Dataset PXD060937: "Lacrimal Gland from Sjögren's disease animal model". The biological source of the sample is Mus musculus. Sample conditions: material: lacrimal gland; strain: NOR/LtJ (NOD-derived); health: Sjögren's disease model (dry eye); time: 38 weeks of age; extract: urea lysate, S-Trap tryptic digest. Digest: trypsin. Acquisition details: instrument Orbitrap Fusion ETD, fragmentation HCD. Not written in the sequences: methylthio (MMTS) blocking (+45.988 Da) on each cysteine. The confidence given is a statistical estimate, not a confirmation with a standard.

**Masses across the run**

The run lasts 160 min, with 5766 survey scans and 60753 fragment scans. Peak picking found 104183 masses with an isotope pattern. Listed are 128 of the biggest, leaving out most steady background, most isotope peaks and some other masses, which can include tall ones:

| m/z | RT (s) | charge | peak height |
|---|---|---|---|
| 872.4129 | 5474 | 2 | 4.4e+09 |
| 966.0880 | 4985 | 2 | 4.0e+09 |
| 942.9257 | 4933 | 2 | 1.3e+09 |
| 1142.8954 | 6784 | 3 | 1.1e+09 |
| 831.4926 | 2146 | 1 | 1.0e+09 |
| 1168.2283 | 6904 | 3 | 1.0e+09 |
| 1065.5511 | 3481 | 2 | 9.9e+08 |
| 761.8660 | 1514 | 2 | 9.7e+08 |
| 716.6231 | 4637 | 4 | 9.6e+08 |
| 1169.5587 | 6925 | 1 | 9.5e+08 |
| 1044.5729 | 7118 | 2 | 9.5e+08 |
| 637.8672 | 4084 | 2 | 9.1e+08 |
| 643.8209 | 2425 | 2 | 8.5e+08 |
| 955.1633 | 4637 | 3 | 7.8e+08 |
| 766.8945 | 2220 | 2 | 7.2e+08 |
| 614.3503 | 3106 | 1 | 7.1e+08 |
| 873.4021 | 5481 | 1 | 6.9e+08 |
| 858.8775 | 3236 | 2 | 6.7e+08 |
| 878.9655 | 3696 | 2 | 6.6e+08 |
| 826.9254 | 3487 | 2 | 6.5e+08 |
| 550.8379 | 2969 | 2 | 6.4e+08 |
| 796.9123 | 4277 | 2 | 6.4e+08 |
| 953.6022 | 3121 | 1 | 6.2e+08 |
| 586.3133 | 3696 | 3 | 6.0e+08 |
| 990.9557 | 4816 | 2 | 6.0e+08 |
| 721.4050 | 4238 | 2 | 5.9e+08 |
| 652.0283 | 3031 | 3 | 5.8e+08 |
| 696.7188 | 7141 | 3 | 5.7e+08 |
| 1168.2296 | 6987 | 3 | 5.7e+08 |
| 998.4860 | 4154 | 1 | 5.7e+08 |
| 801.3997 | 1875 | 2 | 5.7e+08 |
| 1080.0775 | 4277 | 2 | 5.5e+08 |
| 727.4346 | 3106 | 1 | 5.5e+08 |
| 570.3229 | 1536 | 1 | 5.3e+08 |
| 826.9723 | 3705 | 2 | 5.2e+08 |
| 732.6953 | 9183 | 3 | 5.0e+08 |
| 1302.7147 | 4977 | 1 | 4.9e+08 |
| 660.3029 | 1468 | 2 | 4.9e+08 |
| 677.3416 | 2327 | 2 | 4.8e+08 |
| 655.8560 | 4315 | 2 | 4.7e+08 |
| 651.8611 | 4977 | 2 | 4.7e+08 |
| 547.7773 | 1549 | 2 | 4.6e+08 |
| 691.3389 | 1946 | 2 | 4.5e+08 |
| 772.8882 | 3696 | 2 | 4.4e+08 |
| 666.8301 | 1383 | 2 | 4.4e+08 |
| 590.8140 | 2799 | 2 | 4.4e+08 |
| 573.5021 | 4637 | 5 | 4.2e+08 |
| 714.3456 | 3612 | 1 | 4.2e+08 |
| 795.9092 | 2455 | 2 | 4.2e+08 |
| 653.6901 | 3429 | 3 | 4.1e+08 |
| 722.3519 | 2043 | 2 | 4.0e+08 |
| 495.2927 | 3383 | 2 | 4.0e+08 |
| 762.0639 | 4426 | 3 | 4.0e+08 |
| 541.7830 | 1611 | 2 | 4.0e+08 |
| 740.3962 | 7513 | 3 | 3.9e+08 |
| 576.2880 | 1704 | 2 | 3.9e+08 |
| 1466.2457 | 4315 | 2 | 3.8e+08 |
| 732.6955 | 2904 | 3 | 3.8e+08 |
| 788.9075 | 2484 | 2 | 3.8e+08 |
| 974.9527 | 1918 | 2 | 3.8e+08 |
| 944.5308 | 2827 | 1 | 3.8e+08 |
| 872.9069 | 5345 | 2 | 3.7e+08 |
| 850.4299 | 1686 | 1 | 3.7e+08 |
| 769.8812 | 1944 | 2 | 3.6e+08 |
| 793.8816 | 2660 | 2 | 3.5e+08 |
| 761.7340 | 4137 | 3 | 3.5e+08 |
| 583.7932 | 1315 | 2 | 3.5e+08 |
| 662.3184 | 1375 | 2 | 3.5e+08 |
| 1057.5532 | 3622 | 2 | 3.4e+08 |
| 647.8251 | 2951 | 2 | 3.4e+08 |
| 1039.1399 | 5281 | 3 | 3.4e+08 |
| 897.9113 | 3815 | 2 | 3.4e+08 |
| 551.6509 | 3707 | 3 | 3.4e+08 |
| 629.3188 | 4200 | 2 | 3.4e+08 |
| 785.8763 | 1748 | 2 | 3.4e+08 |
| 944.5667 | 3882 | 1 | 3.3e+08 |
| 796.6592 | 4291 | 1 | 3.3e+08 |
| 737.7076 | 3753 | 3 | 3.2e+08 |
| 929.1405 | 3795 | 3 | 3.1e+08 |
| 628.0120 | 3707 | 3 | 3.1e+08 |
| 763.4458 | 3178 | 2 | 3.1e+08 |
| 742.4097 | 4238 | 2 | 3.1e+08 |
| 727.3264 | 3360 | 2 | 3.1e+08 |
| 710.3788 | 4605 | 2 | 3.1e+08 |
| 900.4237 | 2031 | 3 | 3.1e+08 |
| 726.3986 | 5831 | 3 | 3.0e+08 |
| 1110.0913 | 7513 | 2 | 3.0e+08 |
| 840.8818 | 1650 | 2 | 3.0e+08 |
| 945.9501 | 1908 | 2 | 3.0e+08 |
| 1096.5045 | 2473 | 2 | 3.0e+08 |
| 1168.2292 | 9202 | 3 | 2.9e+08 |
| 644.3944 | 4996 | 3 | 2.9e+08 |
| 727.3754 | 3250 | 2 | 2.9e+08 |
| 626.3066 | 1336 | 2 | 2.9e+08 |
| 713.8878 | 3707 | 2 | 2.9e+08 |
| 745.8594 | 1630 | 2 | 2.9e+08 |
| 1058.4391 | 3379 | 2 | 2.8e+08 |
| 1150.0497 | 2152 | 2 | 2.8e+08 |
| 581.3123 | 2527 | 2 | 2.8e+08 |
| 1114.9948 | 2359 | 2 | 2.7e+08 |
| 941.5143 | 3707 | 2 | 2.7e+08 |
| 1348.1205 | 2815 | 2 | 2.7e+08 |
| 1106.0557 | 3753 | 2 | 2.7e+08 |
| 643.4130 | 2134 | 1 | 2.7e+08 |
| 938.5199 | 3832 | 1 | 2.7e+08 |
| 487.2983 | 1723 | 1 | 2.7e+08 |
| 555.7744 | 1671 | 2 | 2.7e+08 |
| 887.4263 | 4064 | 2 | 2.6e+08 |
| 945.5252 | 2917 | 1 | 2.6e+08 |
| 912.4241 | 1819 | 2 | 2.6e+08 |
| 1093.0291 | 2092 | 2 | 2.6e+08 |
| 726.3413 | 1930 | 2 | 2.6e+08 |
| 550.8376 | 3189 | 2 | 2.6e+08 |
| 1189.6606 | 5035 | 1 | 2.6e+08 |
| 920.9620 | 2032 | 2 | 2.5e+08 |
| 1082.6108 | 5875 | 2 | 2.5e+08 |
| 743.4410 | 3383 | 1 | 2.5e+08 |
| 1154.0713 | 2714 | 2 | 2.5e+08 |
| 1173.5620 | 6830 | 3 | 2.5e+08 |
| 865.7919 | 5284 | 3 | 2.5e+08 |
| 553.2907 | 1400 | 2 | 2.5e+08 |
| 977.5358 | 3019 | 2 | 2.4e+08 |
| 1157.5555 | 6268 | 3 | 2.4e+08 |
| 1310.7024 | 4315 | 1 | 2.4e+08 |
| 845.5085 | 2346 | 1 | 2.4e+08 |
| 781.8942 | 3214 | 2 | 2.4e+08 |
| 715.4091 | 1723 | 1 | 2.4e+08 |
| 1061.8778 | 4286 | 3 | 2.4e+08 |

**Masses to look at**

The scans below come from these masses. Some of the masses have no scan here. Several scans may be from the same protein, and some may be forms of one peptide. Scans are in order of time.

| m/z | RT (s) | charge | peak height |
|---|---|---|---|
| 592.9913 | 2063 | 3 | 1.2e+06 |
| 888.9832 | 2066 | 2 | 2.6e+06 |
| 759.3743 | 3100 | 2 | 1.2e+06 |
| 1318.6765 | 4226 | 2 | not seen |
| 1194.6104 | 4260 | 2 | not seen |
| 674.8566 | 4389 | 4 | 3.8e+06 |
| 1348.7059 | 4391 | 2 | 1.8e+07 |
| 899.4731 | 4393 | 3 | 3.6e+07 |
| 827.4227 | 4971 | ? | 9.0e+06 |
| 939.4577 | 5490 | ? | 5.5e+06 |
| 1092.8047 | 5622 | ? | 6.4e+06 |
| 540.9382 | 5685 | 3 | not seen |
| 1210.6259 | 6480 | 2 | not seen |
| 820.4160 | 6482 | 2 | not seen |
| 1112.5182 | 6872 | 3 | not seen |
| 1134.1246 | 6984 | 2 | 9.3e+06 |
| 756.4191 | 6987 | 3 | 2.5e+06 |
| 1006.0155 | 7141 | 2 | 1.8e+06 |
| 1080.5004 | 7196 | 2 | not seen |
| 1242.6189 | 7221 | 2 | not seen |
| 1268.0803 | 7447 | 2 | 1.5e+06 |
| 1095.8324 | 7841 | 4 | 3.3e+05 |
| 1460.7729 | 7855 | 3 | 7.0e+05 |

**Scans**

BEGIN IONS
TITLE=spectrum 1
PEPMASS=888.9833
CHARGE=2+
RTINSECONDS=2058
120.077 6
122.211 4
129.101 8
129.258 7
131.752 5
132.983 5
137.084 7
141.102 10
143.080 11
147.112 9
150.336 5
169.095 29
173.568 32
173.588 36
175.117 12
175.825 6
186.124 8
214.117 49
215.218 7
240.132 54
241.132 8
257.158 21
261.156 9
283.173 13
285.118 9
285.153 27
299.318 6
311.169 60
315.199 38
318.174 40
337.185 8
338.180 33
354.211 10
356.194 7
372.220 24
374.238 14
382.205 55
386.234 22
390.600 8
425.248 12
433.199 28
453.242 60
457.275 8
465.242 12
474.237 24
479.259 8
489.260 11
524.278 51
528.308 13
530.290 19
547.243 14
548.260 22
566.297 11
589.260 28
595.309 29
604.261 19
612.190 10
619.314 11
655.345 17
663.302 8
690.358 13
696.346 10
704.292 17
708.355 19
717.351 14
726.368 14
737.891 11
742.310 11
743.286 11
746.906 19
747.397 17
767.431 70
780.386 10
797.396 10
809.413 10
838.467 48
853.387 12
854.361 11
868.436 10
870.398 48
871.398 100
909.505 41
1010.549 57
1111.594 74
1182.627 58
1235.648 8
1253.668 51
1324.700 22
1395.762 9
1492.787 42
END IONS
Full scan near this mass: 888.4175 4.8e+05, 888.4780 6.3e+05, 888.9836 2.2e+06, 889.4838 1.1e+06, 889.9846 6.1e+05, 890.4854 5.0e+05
Plausible peptides:
1) AAAAPAAAATTAAPAAAAAPAK (confident)
Labelled peaks: {"y_13": 1111.594, "y_9": 767.431, "b_6": 453.242, "internal AAAP": 311.169, "y_14": 1182.627, "y_12": 1010.549, "b_5": 382.205, "internal AAP": 240.132, "y_15": 1253.668, "b_7": 524.278, "b_3": 214.117, "y_10": 838.467, "y_18": 1492.787, "y_11": 909.505, "y_3": 315.199, "b_8": 595.309, "internal AP": 169.095, "b_4": 285.153, "y_16": 1324.700, "y_4": 386.234, "a_4": 257.158, "y_18^2": 746.906, "y_6": 528.308, "a_6": 425.248, "y_18-18^2": 737.891, "b_2": 143.080, "a_5": 354.211, "y_20-17^2": 809.413, "internal AP-28": 141.102, "b_11": 868.436, "y_17": 1395.762, "y_1": 147.112, "y_1-18": 129.101, "y_15-18": 1235.648, "y_5": 457.275, "a_3": 186.124}

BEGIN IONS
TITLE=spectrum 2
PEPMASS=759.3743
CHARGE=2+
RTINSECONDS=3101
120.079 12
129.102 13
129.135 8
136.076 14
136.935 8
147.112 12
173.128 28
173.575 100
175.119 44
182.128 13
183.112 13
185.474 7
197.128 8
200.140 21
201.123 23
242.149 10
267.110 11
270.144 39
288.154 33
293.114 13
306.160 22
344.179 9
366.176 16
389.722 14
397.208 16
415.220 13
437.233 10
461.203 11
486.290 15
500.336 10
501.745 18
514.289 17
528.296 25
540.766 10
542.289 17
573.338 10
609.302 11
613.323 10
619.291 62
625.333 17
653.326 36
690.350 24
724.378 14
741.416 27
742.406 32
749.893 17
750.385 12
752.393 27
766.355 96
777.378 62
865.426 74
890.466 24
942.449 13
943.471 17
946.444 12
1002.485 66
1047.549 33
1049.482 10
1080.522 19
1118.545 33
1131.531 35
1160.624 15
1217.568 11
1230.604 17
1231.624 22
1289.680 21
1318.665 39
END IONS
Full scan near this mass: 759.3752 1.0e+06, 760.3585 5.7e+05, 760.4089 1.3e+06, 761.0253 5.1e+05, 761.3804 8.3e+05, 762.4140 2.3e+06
Plausible peptides:
1) SSIVEHVFPSEMR (confident)
Labelled peaks: {"y_6": 766.355, "y_7": 865.426, "y_8": 1002.485, "y_5": 619.291, "y_1": 175.119, "b_3-18": 270.144, "b_6": 653.326, "y_9": 1131.531, "b_3": 288.154, "b_7": 752.393, "y_2": 306.160, "y_8^2": 501.745, "a_6": 625.333, "y_10": 1230.604, "internal VEH": 366.176, "immonium F": 120.079, "internal FPSE": 461.203}
Further peaks fit a co-eluting peptide: TVSLNNLSADEVTR (2+, m/z 759.89): b_2 201.123, b_7 742.406, y_7 777.378, y_10 1118.545, y_11 1231.624, y_12 1318.665

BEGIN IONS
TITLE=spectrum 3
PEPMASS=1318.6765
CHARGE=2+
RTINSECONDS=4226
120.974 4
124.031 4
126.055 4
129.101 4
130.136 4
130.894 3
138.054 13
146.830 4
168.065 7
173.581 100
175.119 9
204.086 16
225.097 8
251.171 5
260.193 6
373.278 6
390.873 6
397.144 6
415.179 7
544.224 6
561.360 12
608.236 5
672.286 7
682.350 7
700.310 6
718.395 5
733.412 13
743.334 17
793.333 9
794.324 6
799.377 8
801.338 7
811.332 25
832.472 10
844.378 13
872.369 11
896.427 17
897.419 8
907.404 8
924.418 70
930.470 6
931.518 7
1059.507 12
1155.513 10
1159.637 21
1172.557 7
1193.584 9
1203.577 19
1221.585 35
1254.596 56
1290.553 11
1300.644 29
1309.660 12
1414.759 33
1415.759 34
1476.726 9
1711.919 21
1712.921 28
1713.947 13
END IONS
Plausible peptides:
1) HSGN[+0.9840]QTGQLPSLPSAPMVVGDSTILK isolated at M+1 (fairly confident)
Labelled peaks: {"b_9": 924.418, "b_12": 1221.585, "y_14 isotope": 1415.759, "y_14": 1414.759, "b_13-18": 1300.644, "y_17 isotope": 1712.921, "b_8": 811.332, "y_17": 1711.919, "y_11": 1159.637, "b_12-18": 1203.577, "a_9": 896.427, "b_17-17^2": 844.378, "y_7": 733.412, "y_5": 561.360, "prec-17^2": 1309.660, "y_8": 832.472, "a_12": 1193.584, "b_15": 1476.726, "b_8-18": 793.333, "b_9-17": 907.404, "b_2": 225.097, "b_4": 397.144, "y_2": 260.193, "y_3": 373.278, "b_6-18": 608.236, "y_1-18": 129.101}

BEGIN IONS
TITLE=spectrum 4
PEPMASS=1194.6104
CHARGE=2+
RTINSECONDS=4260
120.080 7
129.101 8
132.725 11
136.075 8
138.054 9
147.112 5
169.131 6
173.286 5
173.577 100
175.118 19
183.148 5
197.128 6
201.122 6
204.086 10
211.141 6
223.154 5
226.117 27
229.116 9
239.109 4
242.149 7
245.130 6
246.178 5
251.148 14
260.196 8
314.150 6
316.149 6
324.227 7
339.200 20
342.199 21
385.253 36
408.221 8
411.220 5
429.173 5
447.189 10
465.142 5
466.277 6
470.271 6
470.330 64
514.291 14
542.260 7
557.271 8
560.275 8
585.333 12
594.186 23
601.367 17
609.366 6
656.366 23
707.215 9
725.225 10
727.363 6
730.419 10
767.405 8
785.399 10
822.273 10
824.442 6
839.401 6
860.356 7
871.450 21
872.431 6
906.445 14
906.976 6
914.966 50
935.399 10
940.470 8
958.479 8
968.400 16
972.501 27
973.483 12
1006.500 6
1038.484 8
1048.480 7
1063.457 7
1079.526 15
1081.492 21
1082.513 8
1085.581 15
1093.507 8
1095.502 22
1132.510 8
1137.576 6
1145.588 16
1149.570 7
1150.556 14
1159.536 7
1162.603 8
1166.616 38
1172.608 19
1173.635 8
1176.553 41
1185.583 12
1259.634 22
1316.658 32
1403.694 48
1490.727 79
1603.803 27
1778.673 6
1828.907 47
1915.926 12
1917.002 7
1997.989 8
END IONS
Plausible peptides:
1) LDIMSPQLSSGSSLTSQAAEPLR (confident)
Labelled peaks: {"y_15": 1490.727, "y_18^2": 914.966, "y_14": 1403.694, "y_18": 1828.907, "y_3": 385.253, "y_13": 1316.658, "internal PQ": 226.117, "y_16": 1603.803, "y_9": 972.501, "y_6": 656.366, "y_12": 1259.634, "b_3": 342.199, "y_8": 871.450, "internal PQL": 339.200, "y_11": 1172.608, "y_1": 175.118, "y_10": 1085.581, "y_4": 514.291, "y_18-17^2": 906.445, "prec-18^2": 1185.583, "y_19": 1915.926, "y_5": 585.333, "internal DIMS": 447.189, "b_2": 229.116, "y_19^2": 958.479, "b_5": 560.275, "y_7-17": 767.405, "b_5-18": 542.260, "internal QL": 242.149, "a_2": 201.122, "internal PL": 211.141, "internal IM": 245.130, "internal AEPL": 411.220, "internal PL-28": 183.148}

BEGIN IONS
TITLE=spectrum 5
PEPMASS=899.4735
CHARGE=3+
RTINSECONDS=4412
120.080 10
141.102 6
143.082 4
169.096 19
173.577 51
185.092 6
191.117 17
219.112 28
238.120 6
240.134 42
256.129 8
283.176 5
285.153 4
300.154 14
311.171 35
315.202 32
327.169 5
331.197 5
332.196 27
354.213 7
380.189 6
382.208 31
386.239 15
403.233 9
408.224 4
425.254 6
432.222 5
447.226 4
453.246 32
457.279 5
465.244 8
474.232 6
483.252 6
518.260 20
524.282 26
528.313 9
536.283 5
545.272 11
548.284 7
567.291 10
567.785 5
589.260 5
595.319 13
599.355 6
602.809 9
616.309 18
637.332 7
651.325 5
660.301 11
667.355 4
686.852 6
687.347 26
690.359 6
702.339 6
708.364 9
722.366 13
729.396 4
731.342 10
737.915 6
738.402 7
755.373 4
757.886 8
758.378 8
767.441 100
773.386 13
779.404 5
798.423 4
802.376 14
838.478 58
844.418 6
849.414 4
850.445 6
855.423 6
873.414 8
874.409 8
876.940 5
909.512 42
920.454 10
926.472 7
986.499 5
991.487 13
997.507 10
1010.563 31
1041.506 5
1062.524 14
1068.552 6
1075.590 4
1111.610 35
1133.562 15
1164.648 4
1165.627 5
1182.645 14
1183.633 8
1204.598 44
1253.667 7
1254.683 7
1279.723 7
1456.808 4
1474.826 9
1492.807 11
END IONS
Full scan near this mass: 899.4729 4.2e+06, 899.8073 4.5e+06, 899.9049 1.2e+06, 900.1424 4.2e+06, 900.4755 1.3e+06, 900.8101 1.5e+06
Compared with scan 1, this peptide measures about 919.45 Da heavier. Recurring here: scan 1's y_6, y_9, y_10, y_11, y_12, y_13, y_14 and y_18. Shifted by that mass: scan 1's b_2 to 1062.524 (b_11 here), b_3 to 1133.562 (b_12 here), b_4 to 1204.598 (b_13 here).
Plausible peptides:
1) AFLADPSAFAAAAPAAAATTAAPAAAAAPAK (confident)
Labelled peaks: {"y_9": 767.441, "y_10": 838.478, "b_13": 1204.598, "y_11": 909.512, "internal AAP": 240.134, "y_13": 1111.610, "internal AAAP": 311.171, "y_3": 315.202, "internal PAAAAA": 453.246, "y_12": 1010.563, "internal PAAAA": 382.208, "b_2": 219.112, "b_3": 332.196, "b_5": 518.260, "internal AP": 169.096, "a_2": 191.117, "b_12": 1133.562, "y_4": 386.239, "internal LAD": 300.154, "y_14": 1182.645, "b_11": 1062.524, "b_10": 991.487, "b_8": 773.386, "internal PSAFAA": 545.272, "y_18": 1492.807, "immonium F": 120.080, "b_9": 920.454, "y_6": 528.313, "b_4": 403.233, "internal PSA": 256.129, "y_18-17^2": 738.402, "internal AP-28": 141.102, "internal PSAFA": 474.232, "internal PAAAAT": 483.252, "internal PS": 185.092, "b_7": 702.339, "y_7": 599.355, "internal PSA-18": 238.120, "y_5": 457.279, "y_14-17": 1165.627, "internal FLAD": 447.226, "internal AAAA": 285.153, "b_8-18": 755.373, "internal AA": 143.082}

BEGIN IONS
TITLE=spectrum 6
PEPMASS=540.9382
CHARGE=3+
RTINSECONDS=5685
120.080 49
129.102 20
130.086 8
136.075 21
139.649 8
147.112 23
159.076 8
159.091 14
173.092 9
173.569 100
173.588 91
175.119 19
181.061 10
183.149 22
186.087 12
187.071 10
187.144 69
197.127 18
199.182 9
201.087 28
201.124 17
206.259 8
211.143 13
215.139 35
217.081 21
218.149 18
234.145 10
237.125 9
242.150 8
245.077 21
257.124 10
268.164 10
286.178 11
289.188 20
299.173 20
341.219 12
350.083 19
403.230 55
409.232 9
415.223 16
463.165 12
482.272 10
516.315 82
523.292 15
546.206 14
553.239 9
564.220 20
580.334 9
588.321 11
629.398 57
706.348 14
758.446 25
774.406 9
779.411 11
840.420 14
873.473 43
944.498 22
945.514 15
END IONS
Plausible peptides:
1) TIAECLADELINAAK (confident)
Labelled peaks: {"y_5": 516.315, "a_2": 187.144, "y_6": 629.398, "y_4": 403.230, "y_8": 873.473, "b_2": 215.139, "internal AE": 201.087, "y_7": 758.446, "y_1": 147.112, "y_9": 944.498, "internal DE": 245.077, "internal DE-28": 217.081, "internal INA": 299.173, "y_3": 289.188, "b_5": 564.220, "y_1-18": 129.102, "internal AEC": 350.083, "b_2-18": 197.127, "y_2": 218.149, "y_2-17": 201.124, "b_4": 415.223, "b_5-18": 546.206, "internal LIN": 341.219, "internal NA": 186.087, "internal IAEC": 463.165, "b_3": 286.178, "internal AD": 187.071, "internal NAA": 257.124, "b_3-18": 268.164, "internal AE-28": 173.092, "internal AD-28": 159.076, "y_1-17": 130.086}

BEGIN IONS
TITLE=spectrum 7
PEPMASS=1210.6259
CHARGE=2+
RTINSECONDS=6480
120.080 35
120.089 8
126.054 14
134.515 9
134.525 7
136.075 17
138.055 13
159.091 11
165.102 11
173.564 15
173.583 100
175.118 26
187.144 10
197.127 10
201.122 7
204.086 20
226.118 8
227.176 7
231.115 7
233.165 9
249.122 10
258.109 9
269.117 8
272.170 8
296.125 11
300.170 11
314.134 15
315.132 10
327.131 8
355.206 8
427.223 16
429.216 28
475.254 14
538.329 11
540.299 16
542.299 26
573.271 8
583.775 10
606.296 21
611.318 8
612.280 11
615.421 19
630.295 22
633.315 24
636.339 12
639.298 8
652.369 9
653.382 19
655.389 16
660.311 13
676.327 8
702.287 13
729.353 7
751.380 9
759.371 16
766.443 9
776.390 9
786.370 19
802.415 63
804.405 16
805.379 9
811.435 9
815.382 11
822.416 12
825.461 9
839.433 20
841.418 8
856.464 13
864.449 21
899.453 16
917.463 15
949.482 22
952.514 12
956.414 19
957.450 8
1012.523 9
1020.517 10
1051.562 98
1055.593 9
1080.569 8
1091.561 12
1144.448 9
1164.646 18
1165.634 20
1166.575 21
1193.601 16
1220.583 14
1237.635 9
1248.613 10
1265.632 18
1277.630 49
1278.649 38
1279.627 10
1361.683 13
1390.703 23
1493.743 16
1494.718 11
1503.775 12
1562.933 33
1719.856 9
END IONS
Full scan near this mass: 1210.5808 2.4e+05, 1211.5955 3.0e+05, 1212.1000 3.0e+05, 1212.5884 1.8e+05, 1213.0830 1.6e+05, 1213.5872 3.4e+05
Plausible peptides:
1) EFTPSELLLIGEAAFPVMVNDK (fairly confident)
Labelled peaks: {"y_7": 802.415, "y_12": 1277.630, "immonium F": 120.080, "y_13": 1390.703, "y_8": 949.482, "y_5": 606.296, "b_7-18": 786.370, "internal PSEL": 427.223, "b_8-18": 899.453, "b_8": 917.463, "internal PSE": 314.134, "y_4": 475.254, "y_11": 1220.583, "y_16-18^2": 856.464, "y_10": 1091.561, "y_14": 1503.775, "internal PSE-18": 296.125, "a_2": 249.122, "y_9": 1020.517, "b_9-18": 1012.523, "internal GEA": 258.109}

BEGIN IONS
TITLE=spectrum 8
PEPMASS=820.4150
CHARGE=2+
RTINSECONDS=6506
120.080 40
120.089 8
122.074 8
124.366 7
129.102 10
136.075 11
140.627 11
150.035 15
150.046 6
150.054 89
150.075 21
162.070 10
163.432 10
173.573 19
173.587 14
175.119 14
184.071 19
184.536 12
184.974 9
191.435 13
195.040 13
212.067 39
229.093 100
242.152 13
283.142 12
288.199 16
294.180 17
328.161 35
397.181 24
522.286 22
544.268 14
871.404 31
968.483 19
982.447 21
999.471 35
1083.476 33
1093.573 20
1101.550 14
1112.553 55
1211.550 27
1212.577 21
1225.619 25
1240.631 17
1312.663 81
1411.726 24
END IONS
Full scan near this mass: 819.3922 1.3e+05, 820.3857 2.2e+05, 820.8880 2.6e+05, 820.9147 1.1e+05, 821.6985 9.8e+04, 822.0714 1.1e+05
Plausible peptides:
1) NNVSLLQSCIDLFK (confident)
Labelled peaks: {"b_2": 229.093, "y_11": 1312.663, "y_9": 1112.553, "immonium F": 120.080, "b_2-17": 212.067, "y_8": 999.471, "b_3": 328.161, "y_7": 871.404, "y_10": 1225.619, "y_12": 1411.726, "b_4-18": 397.181, "y_4": 522.286, "y_8-17": 982.447, "y_2": 294.180, "y_1-18": 129.102}

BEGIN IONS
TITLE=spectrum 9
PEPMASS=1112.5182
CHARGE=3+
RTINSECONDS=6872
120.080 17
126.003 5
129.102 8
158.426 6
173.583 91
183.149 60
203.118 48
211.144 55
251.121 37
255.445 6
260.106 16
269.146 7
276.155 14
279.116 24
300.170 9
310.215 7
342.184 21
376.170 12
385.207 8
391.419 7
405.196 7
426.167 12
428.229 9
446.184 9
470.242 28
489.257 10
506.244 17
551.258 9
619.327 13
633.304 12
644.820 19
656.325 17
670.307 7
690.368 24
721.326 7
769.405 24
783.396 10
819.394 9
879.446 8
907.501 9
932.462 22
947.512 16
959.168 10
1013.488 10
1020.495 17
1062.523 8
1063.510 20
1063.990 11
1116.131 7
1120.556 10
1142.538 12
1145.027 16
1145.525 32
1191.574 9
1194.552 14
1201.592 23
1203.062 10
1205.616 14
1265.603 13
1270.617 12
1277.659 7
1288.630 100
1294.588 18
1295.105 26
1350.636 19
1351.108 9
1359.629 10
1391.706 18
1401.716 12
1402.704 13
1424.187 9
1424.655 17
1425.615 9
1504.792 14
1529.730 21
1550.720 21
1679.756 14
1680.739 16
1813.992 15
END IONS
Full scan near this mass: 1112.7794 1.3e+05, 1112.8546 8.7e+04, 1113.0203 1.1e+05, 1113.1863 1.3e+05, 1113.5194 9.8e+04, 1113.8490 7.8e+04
Plausible peptides:
1) FMPIMQWLYFDALECLPEDKEALTEEK (confident)
Labelled peaks: {"y_11": 1288.630, "a_2": 251.121, "y_19^2 isotope": 1145.525, "internal PIMQ": 470.242, "b_2": 279.116, "y_6": 690.368, "internal PIMQWL": 769.405, "internal MPI": 342.184, "y_13": 1550.720, "y_11^2": 644.820, "y_21^2": 1294.588, "immonium F": 120.080, "internal PIMQW": 656.325, "y_4": 506.244, "y_19^2": 1145.027, "y_8": 947.512, "y_2": 276.155, "y_14": 1679.756, "y_5": 619.327, "y_11-18": 1270.617, "b_3": 376.170, "internal YFD": 426.167, "y_12": 1401.716, "b_4": 489.257, "y_10": 1191.574, "internal MQW": 446.184, "internal QWL": 428.229, "y_7": 819.394, "y_9": 1062.523, "y_1-18": 129.102, "y_3": 405.196, "internal PEDKEA": 670.307}

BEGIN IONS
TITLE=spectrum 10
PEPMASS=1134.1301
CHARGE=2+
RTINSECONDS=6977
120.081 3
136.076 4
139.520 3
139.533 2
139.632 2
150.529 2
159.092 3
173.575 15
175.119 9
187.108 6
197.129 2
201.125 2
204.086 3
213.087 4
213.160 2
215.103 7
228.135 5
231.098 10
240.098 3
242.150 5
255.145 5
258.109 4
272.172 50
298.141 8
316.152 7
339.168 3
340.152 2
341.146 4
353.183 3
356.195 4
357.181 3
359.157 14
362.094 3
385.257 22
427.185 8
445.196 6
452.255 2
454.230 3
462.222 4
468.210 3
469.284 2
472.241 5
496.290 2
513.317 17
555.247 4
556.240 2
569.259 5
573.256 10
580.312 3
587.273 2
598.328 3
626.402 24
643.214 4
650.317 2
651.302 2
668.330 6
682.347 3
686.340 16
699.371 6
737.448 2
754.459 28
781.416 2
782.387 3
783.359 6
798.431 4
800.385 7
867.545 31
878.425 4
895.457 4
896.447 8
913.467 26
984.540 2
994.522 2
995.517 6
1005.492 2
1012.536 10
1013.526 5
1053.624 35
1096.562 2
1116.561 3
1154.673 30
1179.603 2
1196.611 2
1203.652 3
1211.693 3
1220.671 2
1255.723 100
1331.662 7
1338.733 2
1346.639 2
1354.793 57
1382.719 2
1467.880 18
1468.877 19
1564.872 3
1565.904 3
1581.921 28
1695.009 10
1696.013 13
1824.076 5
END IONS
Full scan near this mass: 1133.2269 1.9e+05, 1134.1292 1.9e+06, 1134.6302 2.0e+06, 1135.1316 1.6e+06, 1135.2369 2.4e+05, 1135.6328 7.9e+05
Plausible peptides:
1) DVTEQLNLVTTWLQLQIPR (fairly confident)
Labelled peaks: {"y_10": 1255.723, "y_11": 1354.793, "y_2": 272.172, "y_8": 1053.624, "y_7": 867.545, "y_9": 1154.673, "y_13": 1581.921, "y_6": 754.459, "b_8": 913.467, "y_5": 626.402, "y_3": 385.257, "y_12 isotope": 1468.877, "y_12": 1467.880, "y_4": 513.317, "b_6": 686.340, "internal TEQ": 359.157, "y_14 isotope": 1696.013, "y_14": 1695.009, "internal TE": 231.098, "b_5": 573.256, "b_9": 1012.536, "y_1": 175.119, "b_3-18": 298.141, "b_8-17": 896.447, "b_4-18": 427.185, "b_2": 215.103, "b_3": 316.152, "b_7": 800.385, "b_4": 445.196, "a_2": 187.108, "b_6-18": 668.330, "b_7-17": 783.359, "b_9-17": 995.517, "y_2-17": 255.145, "internal QL": 242.150, "internal TEQL": 472.241, "internal LN": 228.135, "internal EQ": 258.109, "b_8-18": 895.457, "internal TE-18": 213.087, "internal TEQ-18": 341.146, "b_5-18": 555.247, "internal QLN": 356.195, "internal EQ-18": 240.098, "immonium W": 159.092, "y_4-17": 496.290, "b_9-18": 994.522, "b_10-17": 1096.562, "b_11-18": 1196.611, "internal VT": 201.125, "internal LV": 213.160, "a_9": 984.540}

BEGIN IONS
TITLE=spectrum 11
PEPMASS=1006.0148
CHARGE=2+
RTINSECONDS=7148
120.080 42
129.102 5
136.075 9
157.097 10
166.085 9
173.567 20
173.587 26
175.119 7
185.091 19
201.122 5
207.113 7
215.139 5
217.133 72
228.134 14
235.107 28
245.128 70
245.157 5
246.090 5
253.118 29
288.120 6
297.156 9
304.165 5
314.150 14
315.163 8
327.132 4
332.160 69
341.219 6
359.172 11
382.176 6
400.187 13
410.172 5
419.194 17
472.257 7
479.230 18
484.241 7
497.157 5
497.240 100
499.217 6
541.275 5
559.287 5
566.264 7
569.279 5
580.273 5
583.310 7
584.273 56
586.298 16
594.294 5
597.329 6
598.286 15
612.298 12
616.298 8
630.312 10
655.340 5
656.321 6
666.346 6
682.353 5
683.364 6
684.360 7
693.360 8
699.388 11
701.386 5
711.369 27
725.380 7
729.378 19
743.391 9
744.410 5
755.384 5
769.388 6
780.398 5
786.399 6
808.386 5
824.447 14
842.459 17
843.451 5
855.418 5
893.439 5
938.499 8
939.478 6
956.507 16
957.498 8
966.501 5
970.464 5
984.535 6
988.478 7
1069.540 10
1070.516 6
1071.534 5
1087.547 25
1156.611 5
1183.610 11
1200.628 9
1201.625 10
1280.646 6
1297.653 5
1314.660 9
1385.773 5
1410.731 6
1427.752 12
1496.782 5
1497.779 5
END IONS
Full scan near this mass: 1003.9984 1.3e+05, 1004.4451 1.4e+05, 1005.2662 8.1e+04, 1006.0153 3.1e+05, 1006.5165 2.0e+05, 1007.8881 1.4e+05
Plausible peptides: unidentified

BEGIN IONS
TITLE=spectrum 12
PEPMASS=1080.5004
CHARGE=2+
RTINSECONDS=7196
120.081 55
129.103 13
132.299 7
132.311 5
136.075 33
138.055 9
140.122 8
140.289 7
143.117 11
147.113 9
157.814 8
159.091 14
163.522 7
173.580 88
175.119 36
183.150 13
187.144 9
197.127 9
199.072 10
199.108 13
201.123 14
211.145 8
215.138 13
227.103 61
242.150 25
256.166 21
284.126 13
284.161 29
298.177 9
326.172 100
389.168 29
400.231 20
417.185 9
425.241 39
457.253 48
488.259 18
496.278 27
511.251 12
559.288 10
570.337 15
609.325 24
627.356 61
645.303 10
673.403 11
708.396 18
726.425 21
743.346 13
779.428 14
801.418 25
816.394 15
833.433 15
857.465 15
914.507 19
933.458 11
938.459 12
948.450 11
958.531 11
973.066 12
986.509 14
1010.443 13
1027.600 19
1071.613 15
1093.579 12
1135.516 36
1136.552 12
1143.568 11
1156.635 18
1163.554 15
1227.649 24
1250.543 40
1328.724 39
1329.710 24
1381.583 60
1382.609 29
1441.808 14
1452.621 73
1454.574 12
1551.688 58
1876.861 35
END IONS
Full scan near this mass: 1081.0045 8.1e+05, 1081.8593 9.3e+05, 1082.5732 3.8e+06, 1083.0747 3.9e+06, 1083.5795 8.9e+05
Plausible peptides:
1) [+42.0106]-AGIPEVVAMDCEMVGLGPQR (confident)
Labelled peaks: {"internal PEV": 326.172, "y_13": 1452.621, "y_6": 627.356, "y_12": 1381.583, "y_14": 1551.688, "y_4": 457.253, "y_11": 1250.543, "internal PEVV": 425.241, "y_10": 1135.516, "y_1": 175.119, "y_17": 1876.861, "b_3": 284.161, "internal PEVVA": 496.278, "b_6": 609.325, "y_7": 726.425, "a_3": 256.166, "y_3": 400.231, "b_7": 708.396, "y_8": 857.465, "y_5": 570.337, "b_8": 779.428, "y_9": 986.509}

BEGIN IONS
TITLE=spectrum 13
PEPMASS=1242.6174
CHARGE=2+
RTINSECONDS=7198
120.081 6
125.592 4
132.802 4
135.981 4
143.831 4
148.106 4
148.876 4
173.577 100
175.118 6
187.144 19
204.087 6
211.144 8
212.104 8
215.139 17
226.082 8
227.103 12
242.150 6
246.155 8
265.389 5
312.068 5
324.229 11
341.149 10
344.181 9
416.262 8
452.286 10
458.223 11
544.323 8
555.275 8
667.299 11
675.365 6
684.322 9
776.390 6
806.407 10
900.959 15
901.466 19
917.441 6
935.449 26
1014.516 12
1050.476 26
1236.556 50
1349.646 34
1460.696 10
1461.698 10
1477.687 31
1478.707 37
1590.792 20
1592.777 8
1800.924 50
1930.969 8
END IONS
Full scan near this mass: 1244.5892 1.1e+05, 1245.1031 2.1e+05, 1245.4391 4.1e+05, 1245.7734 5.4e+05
Plausible peptides:
1) TLENPEPLLQLWDEMMQAVAR (confident)
Labelled peaks: {"y_10": 1236.556, "y_15": 1800.924, "y_11": 1349.646, "y_12": 1477.687, "y_9": 1050.476, "y_8": 935.449, "y_13": 1590.792, "a_2": 187.144, "y_15^2 isotope": 901.466, "b_2": 215.139, "y_15^2": 900.959, "internal PE": 227.103, "b_6-17": 667.299, "internal PLL": 324.229, "b_4": 458.223, "internal ENP": 341.149, "y_7": 806.407, "internal PLLQ": 452.286, "b_3": 344.181, "b_6": 684.322, "y_2": 246.155, "y_5": 544.323, "y_4": 416.262, "internal NP": 212.104, "internal PL": 211.144, "b_5": 555.275, "y_6": 675.365, "y_8-18": 917.441, "internal LQ": 242.150, "y_1": 175.118}

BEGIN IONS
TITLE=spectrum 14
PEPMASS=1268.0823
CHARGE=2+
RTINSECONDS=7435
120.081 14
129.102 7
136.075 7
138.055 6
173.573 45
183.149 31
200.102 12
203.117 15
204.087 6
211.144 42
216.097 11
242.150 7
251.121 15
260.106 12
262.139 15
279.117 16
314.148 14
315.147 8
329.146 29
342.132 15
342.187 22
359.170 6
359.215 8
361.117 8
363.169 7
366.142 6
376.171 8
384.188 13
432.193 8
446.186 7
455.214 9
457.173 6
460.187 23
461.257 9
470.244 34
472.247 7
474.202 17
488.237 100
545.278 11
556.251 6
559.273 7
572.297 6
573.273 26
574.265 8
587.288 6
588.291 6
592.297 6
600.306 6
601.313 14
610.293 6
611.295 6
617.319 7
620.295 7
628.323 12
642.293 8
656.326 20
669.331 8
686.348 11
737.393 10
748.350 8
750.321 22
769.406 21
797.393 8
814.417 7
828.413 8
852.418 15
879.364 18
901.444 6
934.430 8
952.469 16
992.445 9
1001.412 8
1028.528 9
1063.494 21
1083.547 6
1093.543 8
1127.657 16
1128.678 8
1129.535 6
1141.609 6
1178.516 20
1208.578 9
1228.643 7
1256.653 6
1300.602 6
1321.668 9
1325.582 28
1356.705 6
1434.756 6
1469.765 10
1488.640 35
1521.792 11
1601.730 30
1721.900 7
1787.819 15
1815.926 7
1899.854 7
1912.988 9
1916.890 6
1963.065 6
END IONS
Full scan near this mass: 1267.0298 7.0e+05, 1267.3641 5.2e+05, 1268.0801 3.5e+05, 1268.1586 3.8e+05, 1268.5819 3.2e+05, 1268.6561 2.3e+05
Relative to scan 9, the neutral mass is about 800.38 Da lighter. Shared peaks include that scan's b_2 and b_3. Shifted by that mass: that scan's y_9 to 262.139 (y_2 here), y_11 to 488.237 (y_4 here), y_13 to 750.321 (y_6 here), y_14 to 879.364 (y_7 here).
Plausible peptides:
1) FMPIMQWLYFDALECLPEDK (confident)
Labelled peaks: {"y_4": 488.237, "y_12": 1488.640, "internal PIMQ": 470.244, "y_13": 1601.730, "y_11": 1325.582, "internal MPI": 342.187, "y_6": 750.321, "internal PIMQWL": 769.406, "y_9": 1063.494, "internal PIMQW": 656.326, "y_10": 1178.516, "y_7": 879.364, "b_2": 279.117, "a_2": 251.121, "y_2": 262.139, "y_14": 1787.819, "internal PED": 342.132, "y_5": 601.313, "immonium F": 120.081, "internal LPED": 455.214, "y_8": 992.445, "b_3": 376.171, "b_6": 748.350, "b_7": 934.430, "internal MQW": 446.186, "immonium Y": 136.075, "internal IMQW": 559.273, "y_1-18": 129.102, "b_5": 620.295, "a_5": 592.297}

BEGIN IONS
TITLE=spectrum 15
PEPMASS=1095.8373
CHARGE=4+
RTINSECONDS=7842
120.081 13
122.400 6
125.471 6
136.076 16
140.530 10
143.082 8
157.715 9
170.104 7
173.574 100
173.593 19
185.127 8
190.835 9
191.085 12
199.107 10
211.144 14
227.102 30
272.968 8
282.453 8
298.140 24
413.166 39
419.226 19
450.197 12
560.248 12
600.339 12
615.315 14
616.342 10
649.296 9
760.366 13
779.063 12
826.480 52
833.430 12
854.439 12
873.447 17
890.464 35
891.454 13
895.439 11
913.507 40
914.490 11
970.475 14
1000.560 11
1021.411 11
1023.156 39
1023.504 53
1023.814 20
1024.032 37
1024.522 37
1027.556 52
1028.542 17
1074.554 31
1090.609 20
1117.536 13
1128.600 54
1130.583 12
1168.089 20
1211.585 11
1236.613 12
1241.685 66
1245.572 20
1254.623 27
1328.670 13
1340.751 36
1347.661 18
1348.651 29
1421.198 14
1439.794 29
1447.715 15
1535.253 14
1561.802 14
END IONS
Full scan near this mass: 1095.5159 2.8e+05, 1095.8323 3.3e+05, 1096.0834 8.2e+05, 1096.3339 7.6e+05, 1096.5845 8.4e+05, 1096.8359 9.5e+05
Plausible peptides:
1) LAELNSYVPVTAYTGPLVEDFLSSFQVVVLTNSPLEAQLR (fairly confident)
Labelled peaks: {"y_11": 1241.685, "y_10": 1128.600, "y_7": 826.480, "y_9": 1027.556, "y_8": 913.507, "y_12": 1340.751, "b_8": 890.464, "y_13": 1439.794, "b_8-17": 873.447, "immonium Y": 136.076, "y_28^2": 1561.802, "b_9-17": 970.475, "immonium F": 120.081, "internal SSFQ": 450.197, "y_5": 616.342, "b_2": 185.127}

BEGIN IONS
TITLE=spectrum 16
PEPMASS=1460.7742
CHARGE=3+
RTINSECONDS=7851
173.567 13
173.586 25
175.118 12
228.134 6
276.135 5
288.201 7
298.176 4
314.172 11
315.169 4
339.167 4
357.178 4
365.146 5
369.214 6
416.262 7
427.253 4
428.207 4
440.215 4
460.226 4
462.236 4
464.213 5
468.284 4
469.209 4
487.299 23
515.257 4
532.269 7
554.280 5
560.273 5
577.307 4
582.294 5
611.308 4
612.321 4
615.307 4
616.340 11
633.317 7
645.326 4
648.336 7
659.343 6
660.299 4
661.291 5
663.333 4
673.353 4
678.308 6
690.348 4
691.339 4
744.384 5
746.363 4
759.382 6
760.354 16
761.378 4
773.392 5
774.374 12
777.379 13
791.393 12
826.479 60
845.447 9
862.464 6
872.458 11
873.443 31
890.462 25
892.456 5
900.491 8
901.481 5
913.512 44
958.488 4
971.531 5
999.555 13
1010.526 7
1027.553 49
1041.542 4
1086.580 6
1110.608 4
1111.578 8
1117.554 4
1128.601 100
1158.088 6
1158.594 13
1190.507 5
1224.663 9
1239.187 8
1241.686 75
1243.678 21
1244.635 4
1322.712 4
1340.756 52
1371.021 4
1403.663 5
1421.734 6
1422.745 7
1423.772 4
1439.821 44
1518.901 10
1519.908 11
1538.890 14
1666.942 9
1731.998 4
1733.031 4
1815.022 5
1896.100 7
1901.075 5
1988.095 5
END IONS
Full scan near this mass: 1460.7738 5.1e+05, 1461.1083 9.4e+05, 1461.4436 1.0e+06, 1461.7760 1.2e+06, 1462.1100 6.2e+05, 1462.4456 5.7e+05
Same neutral mass as scan 15, in a different charge state and at about the same time. The peaks in common include that scan's y_5, y_7, y_8, y_9, y_10, y_11, y_12 and y_13.
Plausible peptides:
1) LAELNSYVPVTAYTGPLVEDFLSSFQVVVLTNSPLEAQLR (confident)
Labelled peaks: {"y_10": 1128.601, "y_11": 1241.686, "y_7": 826.479, "y_12": 1340.756, "y_9": 1027.553, "y_8": 913.512, "y_13": 1439.821, "b_8-17": 873.443, "b_8": 890.462, "y_4": 487.299, "y_14": 1538.890, "b_7": 791.393, "y_1": 175.118, "b_7-17": 774.374, "b_3": 314.172, "b_8-18": 872.458, "y_5": 616.340, "y_15": 1666.942, "y_11-17": 1224.663, "y_10-17": 1111.578, "y_2": 288.201, "b_13 isotope": 1422.745, "y_3": 416.262, "y_9-17": 1010.526, "b_13": 1421.734, "internal LN": 228.134, "internal PVTA": 369.214, "b_10": 1086.580, "a_8": 862.464, "internal NSY": 365.146, "internal NSYV": 464.213, "internal PLVED": 554.280, "internal FQ": 276.135, "y_18": 1988.095, "internal ELN": 357.178, "internal PVT": 298.176, "b_6-17": 611.308, "b_4": 427.253, "internal ELN-18": 339.167, "internal LNS": 315.169, "internal SFQV": 462.236}

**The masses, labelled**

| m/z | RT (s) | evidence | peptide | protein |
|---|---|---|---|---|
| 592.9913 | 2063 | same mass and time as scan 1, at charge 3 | AAAAPAAAATTAAPAAAAAPAK | Rplp0 |
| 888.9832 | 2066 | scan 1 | AAAAPAAAATTAAPAAAAAPAK | Rplp0 |
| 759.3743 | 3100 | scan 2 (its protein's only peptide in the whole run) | SSIVEHVFPSEMR | Ig delta chain C region membrane-bound form (P01882) (rests on one peptide) |
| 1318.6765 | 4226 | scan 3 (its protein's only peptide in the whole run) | HSGN[+0.9840]QTGQLPSLPSAPMVVGDSTILK isolated at M+1 | Ngly1 (rests on one peptide) |
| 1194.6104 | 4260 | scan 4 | LDIMSPQLSSGSSLTSQAAEPLR | Trip11 |
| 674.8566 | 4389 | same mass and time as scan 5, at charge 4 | AFLADPSAFAAAAPAAAATTAAPAAAAAPAK | Rplp0 |
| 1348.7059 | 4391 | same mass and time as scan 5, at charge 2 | AFLADPSAFAAAAPAAAATTAAPAAAAAPAK | Rplp0 |
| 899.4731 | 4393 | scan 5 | AFLADPSAFAAAAPAAAATTAAPAAAAAPAK | Rplp0 |
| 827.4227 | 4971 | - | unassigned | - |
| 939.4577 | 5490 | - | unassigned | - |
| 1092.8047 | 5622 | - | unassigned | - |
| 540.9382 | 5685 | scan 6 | TIAECLADELINAAK | Rps5 |
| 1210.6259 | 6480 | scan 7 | EFTPSELLLIGEAAFPVMVNDK | Tcaf2 |
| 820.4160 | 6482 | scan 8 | NNVSLLQSCIDLFK | Snx5 |
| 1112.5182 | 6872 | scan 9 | FMPIMQWLYFDALECLPEDKEALTEEK | Uba1 |
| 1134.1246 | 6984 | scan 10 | DVTEQLNLVTTWLQLQIPR | Psme1 |
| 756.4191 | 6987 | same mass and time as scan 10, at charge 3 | DVTEQLNLVTTWLQLQIPR | Psme1 |
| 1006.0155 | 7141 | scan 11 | unassigned | - |
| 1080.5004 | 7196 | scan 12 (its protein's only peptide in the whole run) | [+42.0106]-AGIPEVVAMDCEMVGLGPQR | Isg20 (rests on one peptide) |
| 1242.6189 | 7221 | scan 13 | TLENPEPLLQLWDEMMQAVAR | Tcaf2 |
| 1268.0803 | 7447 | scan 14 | FMPIMQWLYFDALECLPEDK | Uba1 |
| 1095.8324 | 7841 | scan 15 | LAELNSYVPVTAYTGPLVEDFLSSFQVVVLTNSPLEAQLR | Uba1 |
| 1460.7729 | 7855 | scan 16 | LAELNSYVPVTAYTGPLVEDFLSSFQVVVLTNSPLEAQLR | Uba1 |

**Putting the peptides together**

- Scans 1 and 5: 2 peptides of Large ribosomal subunit protein uL10 (Rplp0, P14869). These scans cover residues 267-297 of its 317 residues.
- Scans 7 and 13: 2 peptides of TRPM8 channel-associated factor 2 (Tcaf2, Q921K8). These scans cover residues 24-45 and 681-701 of its 919 residues.
- Scans 9, 14, 15 and 16: 3 peptides of Ubiquitin-like modifier-activating enzyme 1 (Uba1, Q02053). These scans cover residues 135-174 and 417-443 of its 1058 residues.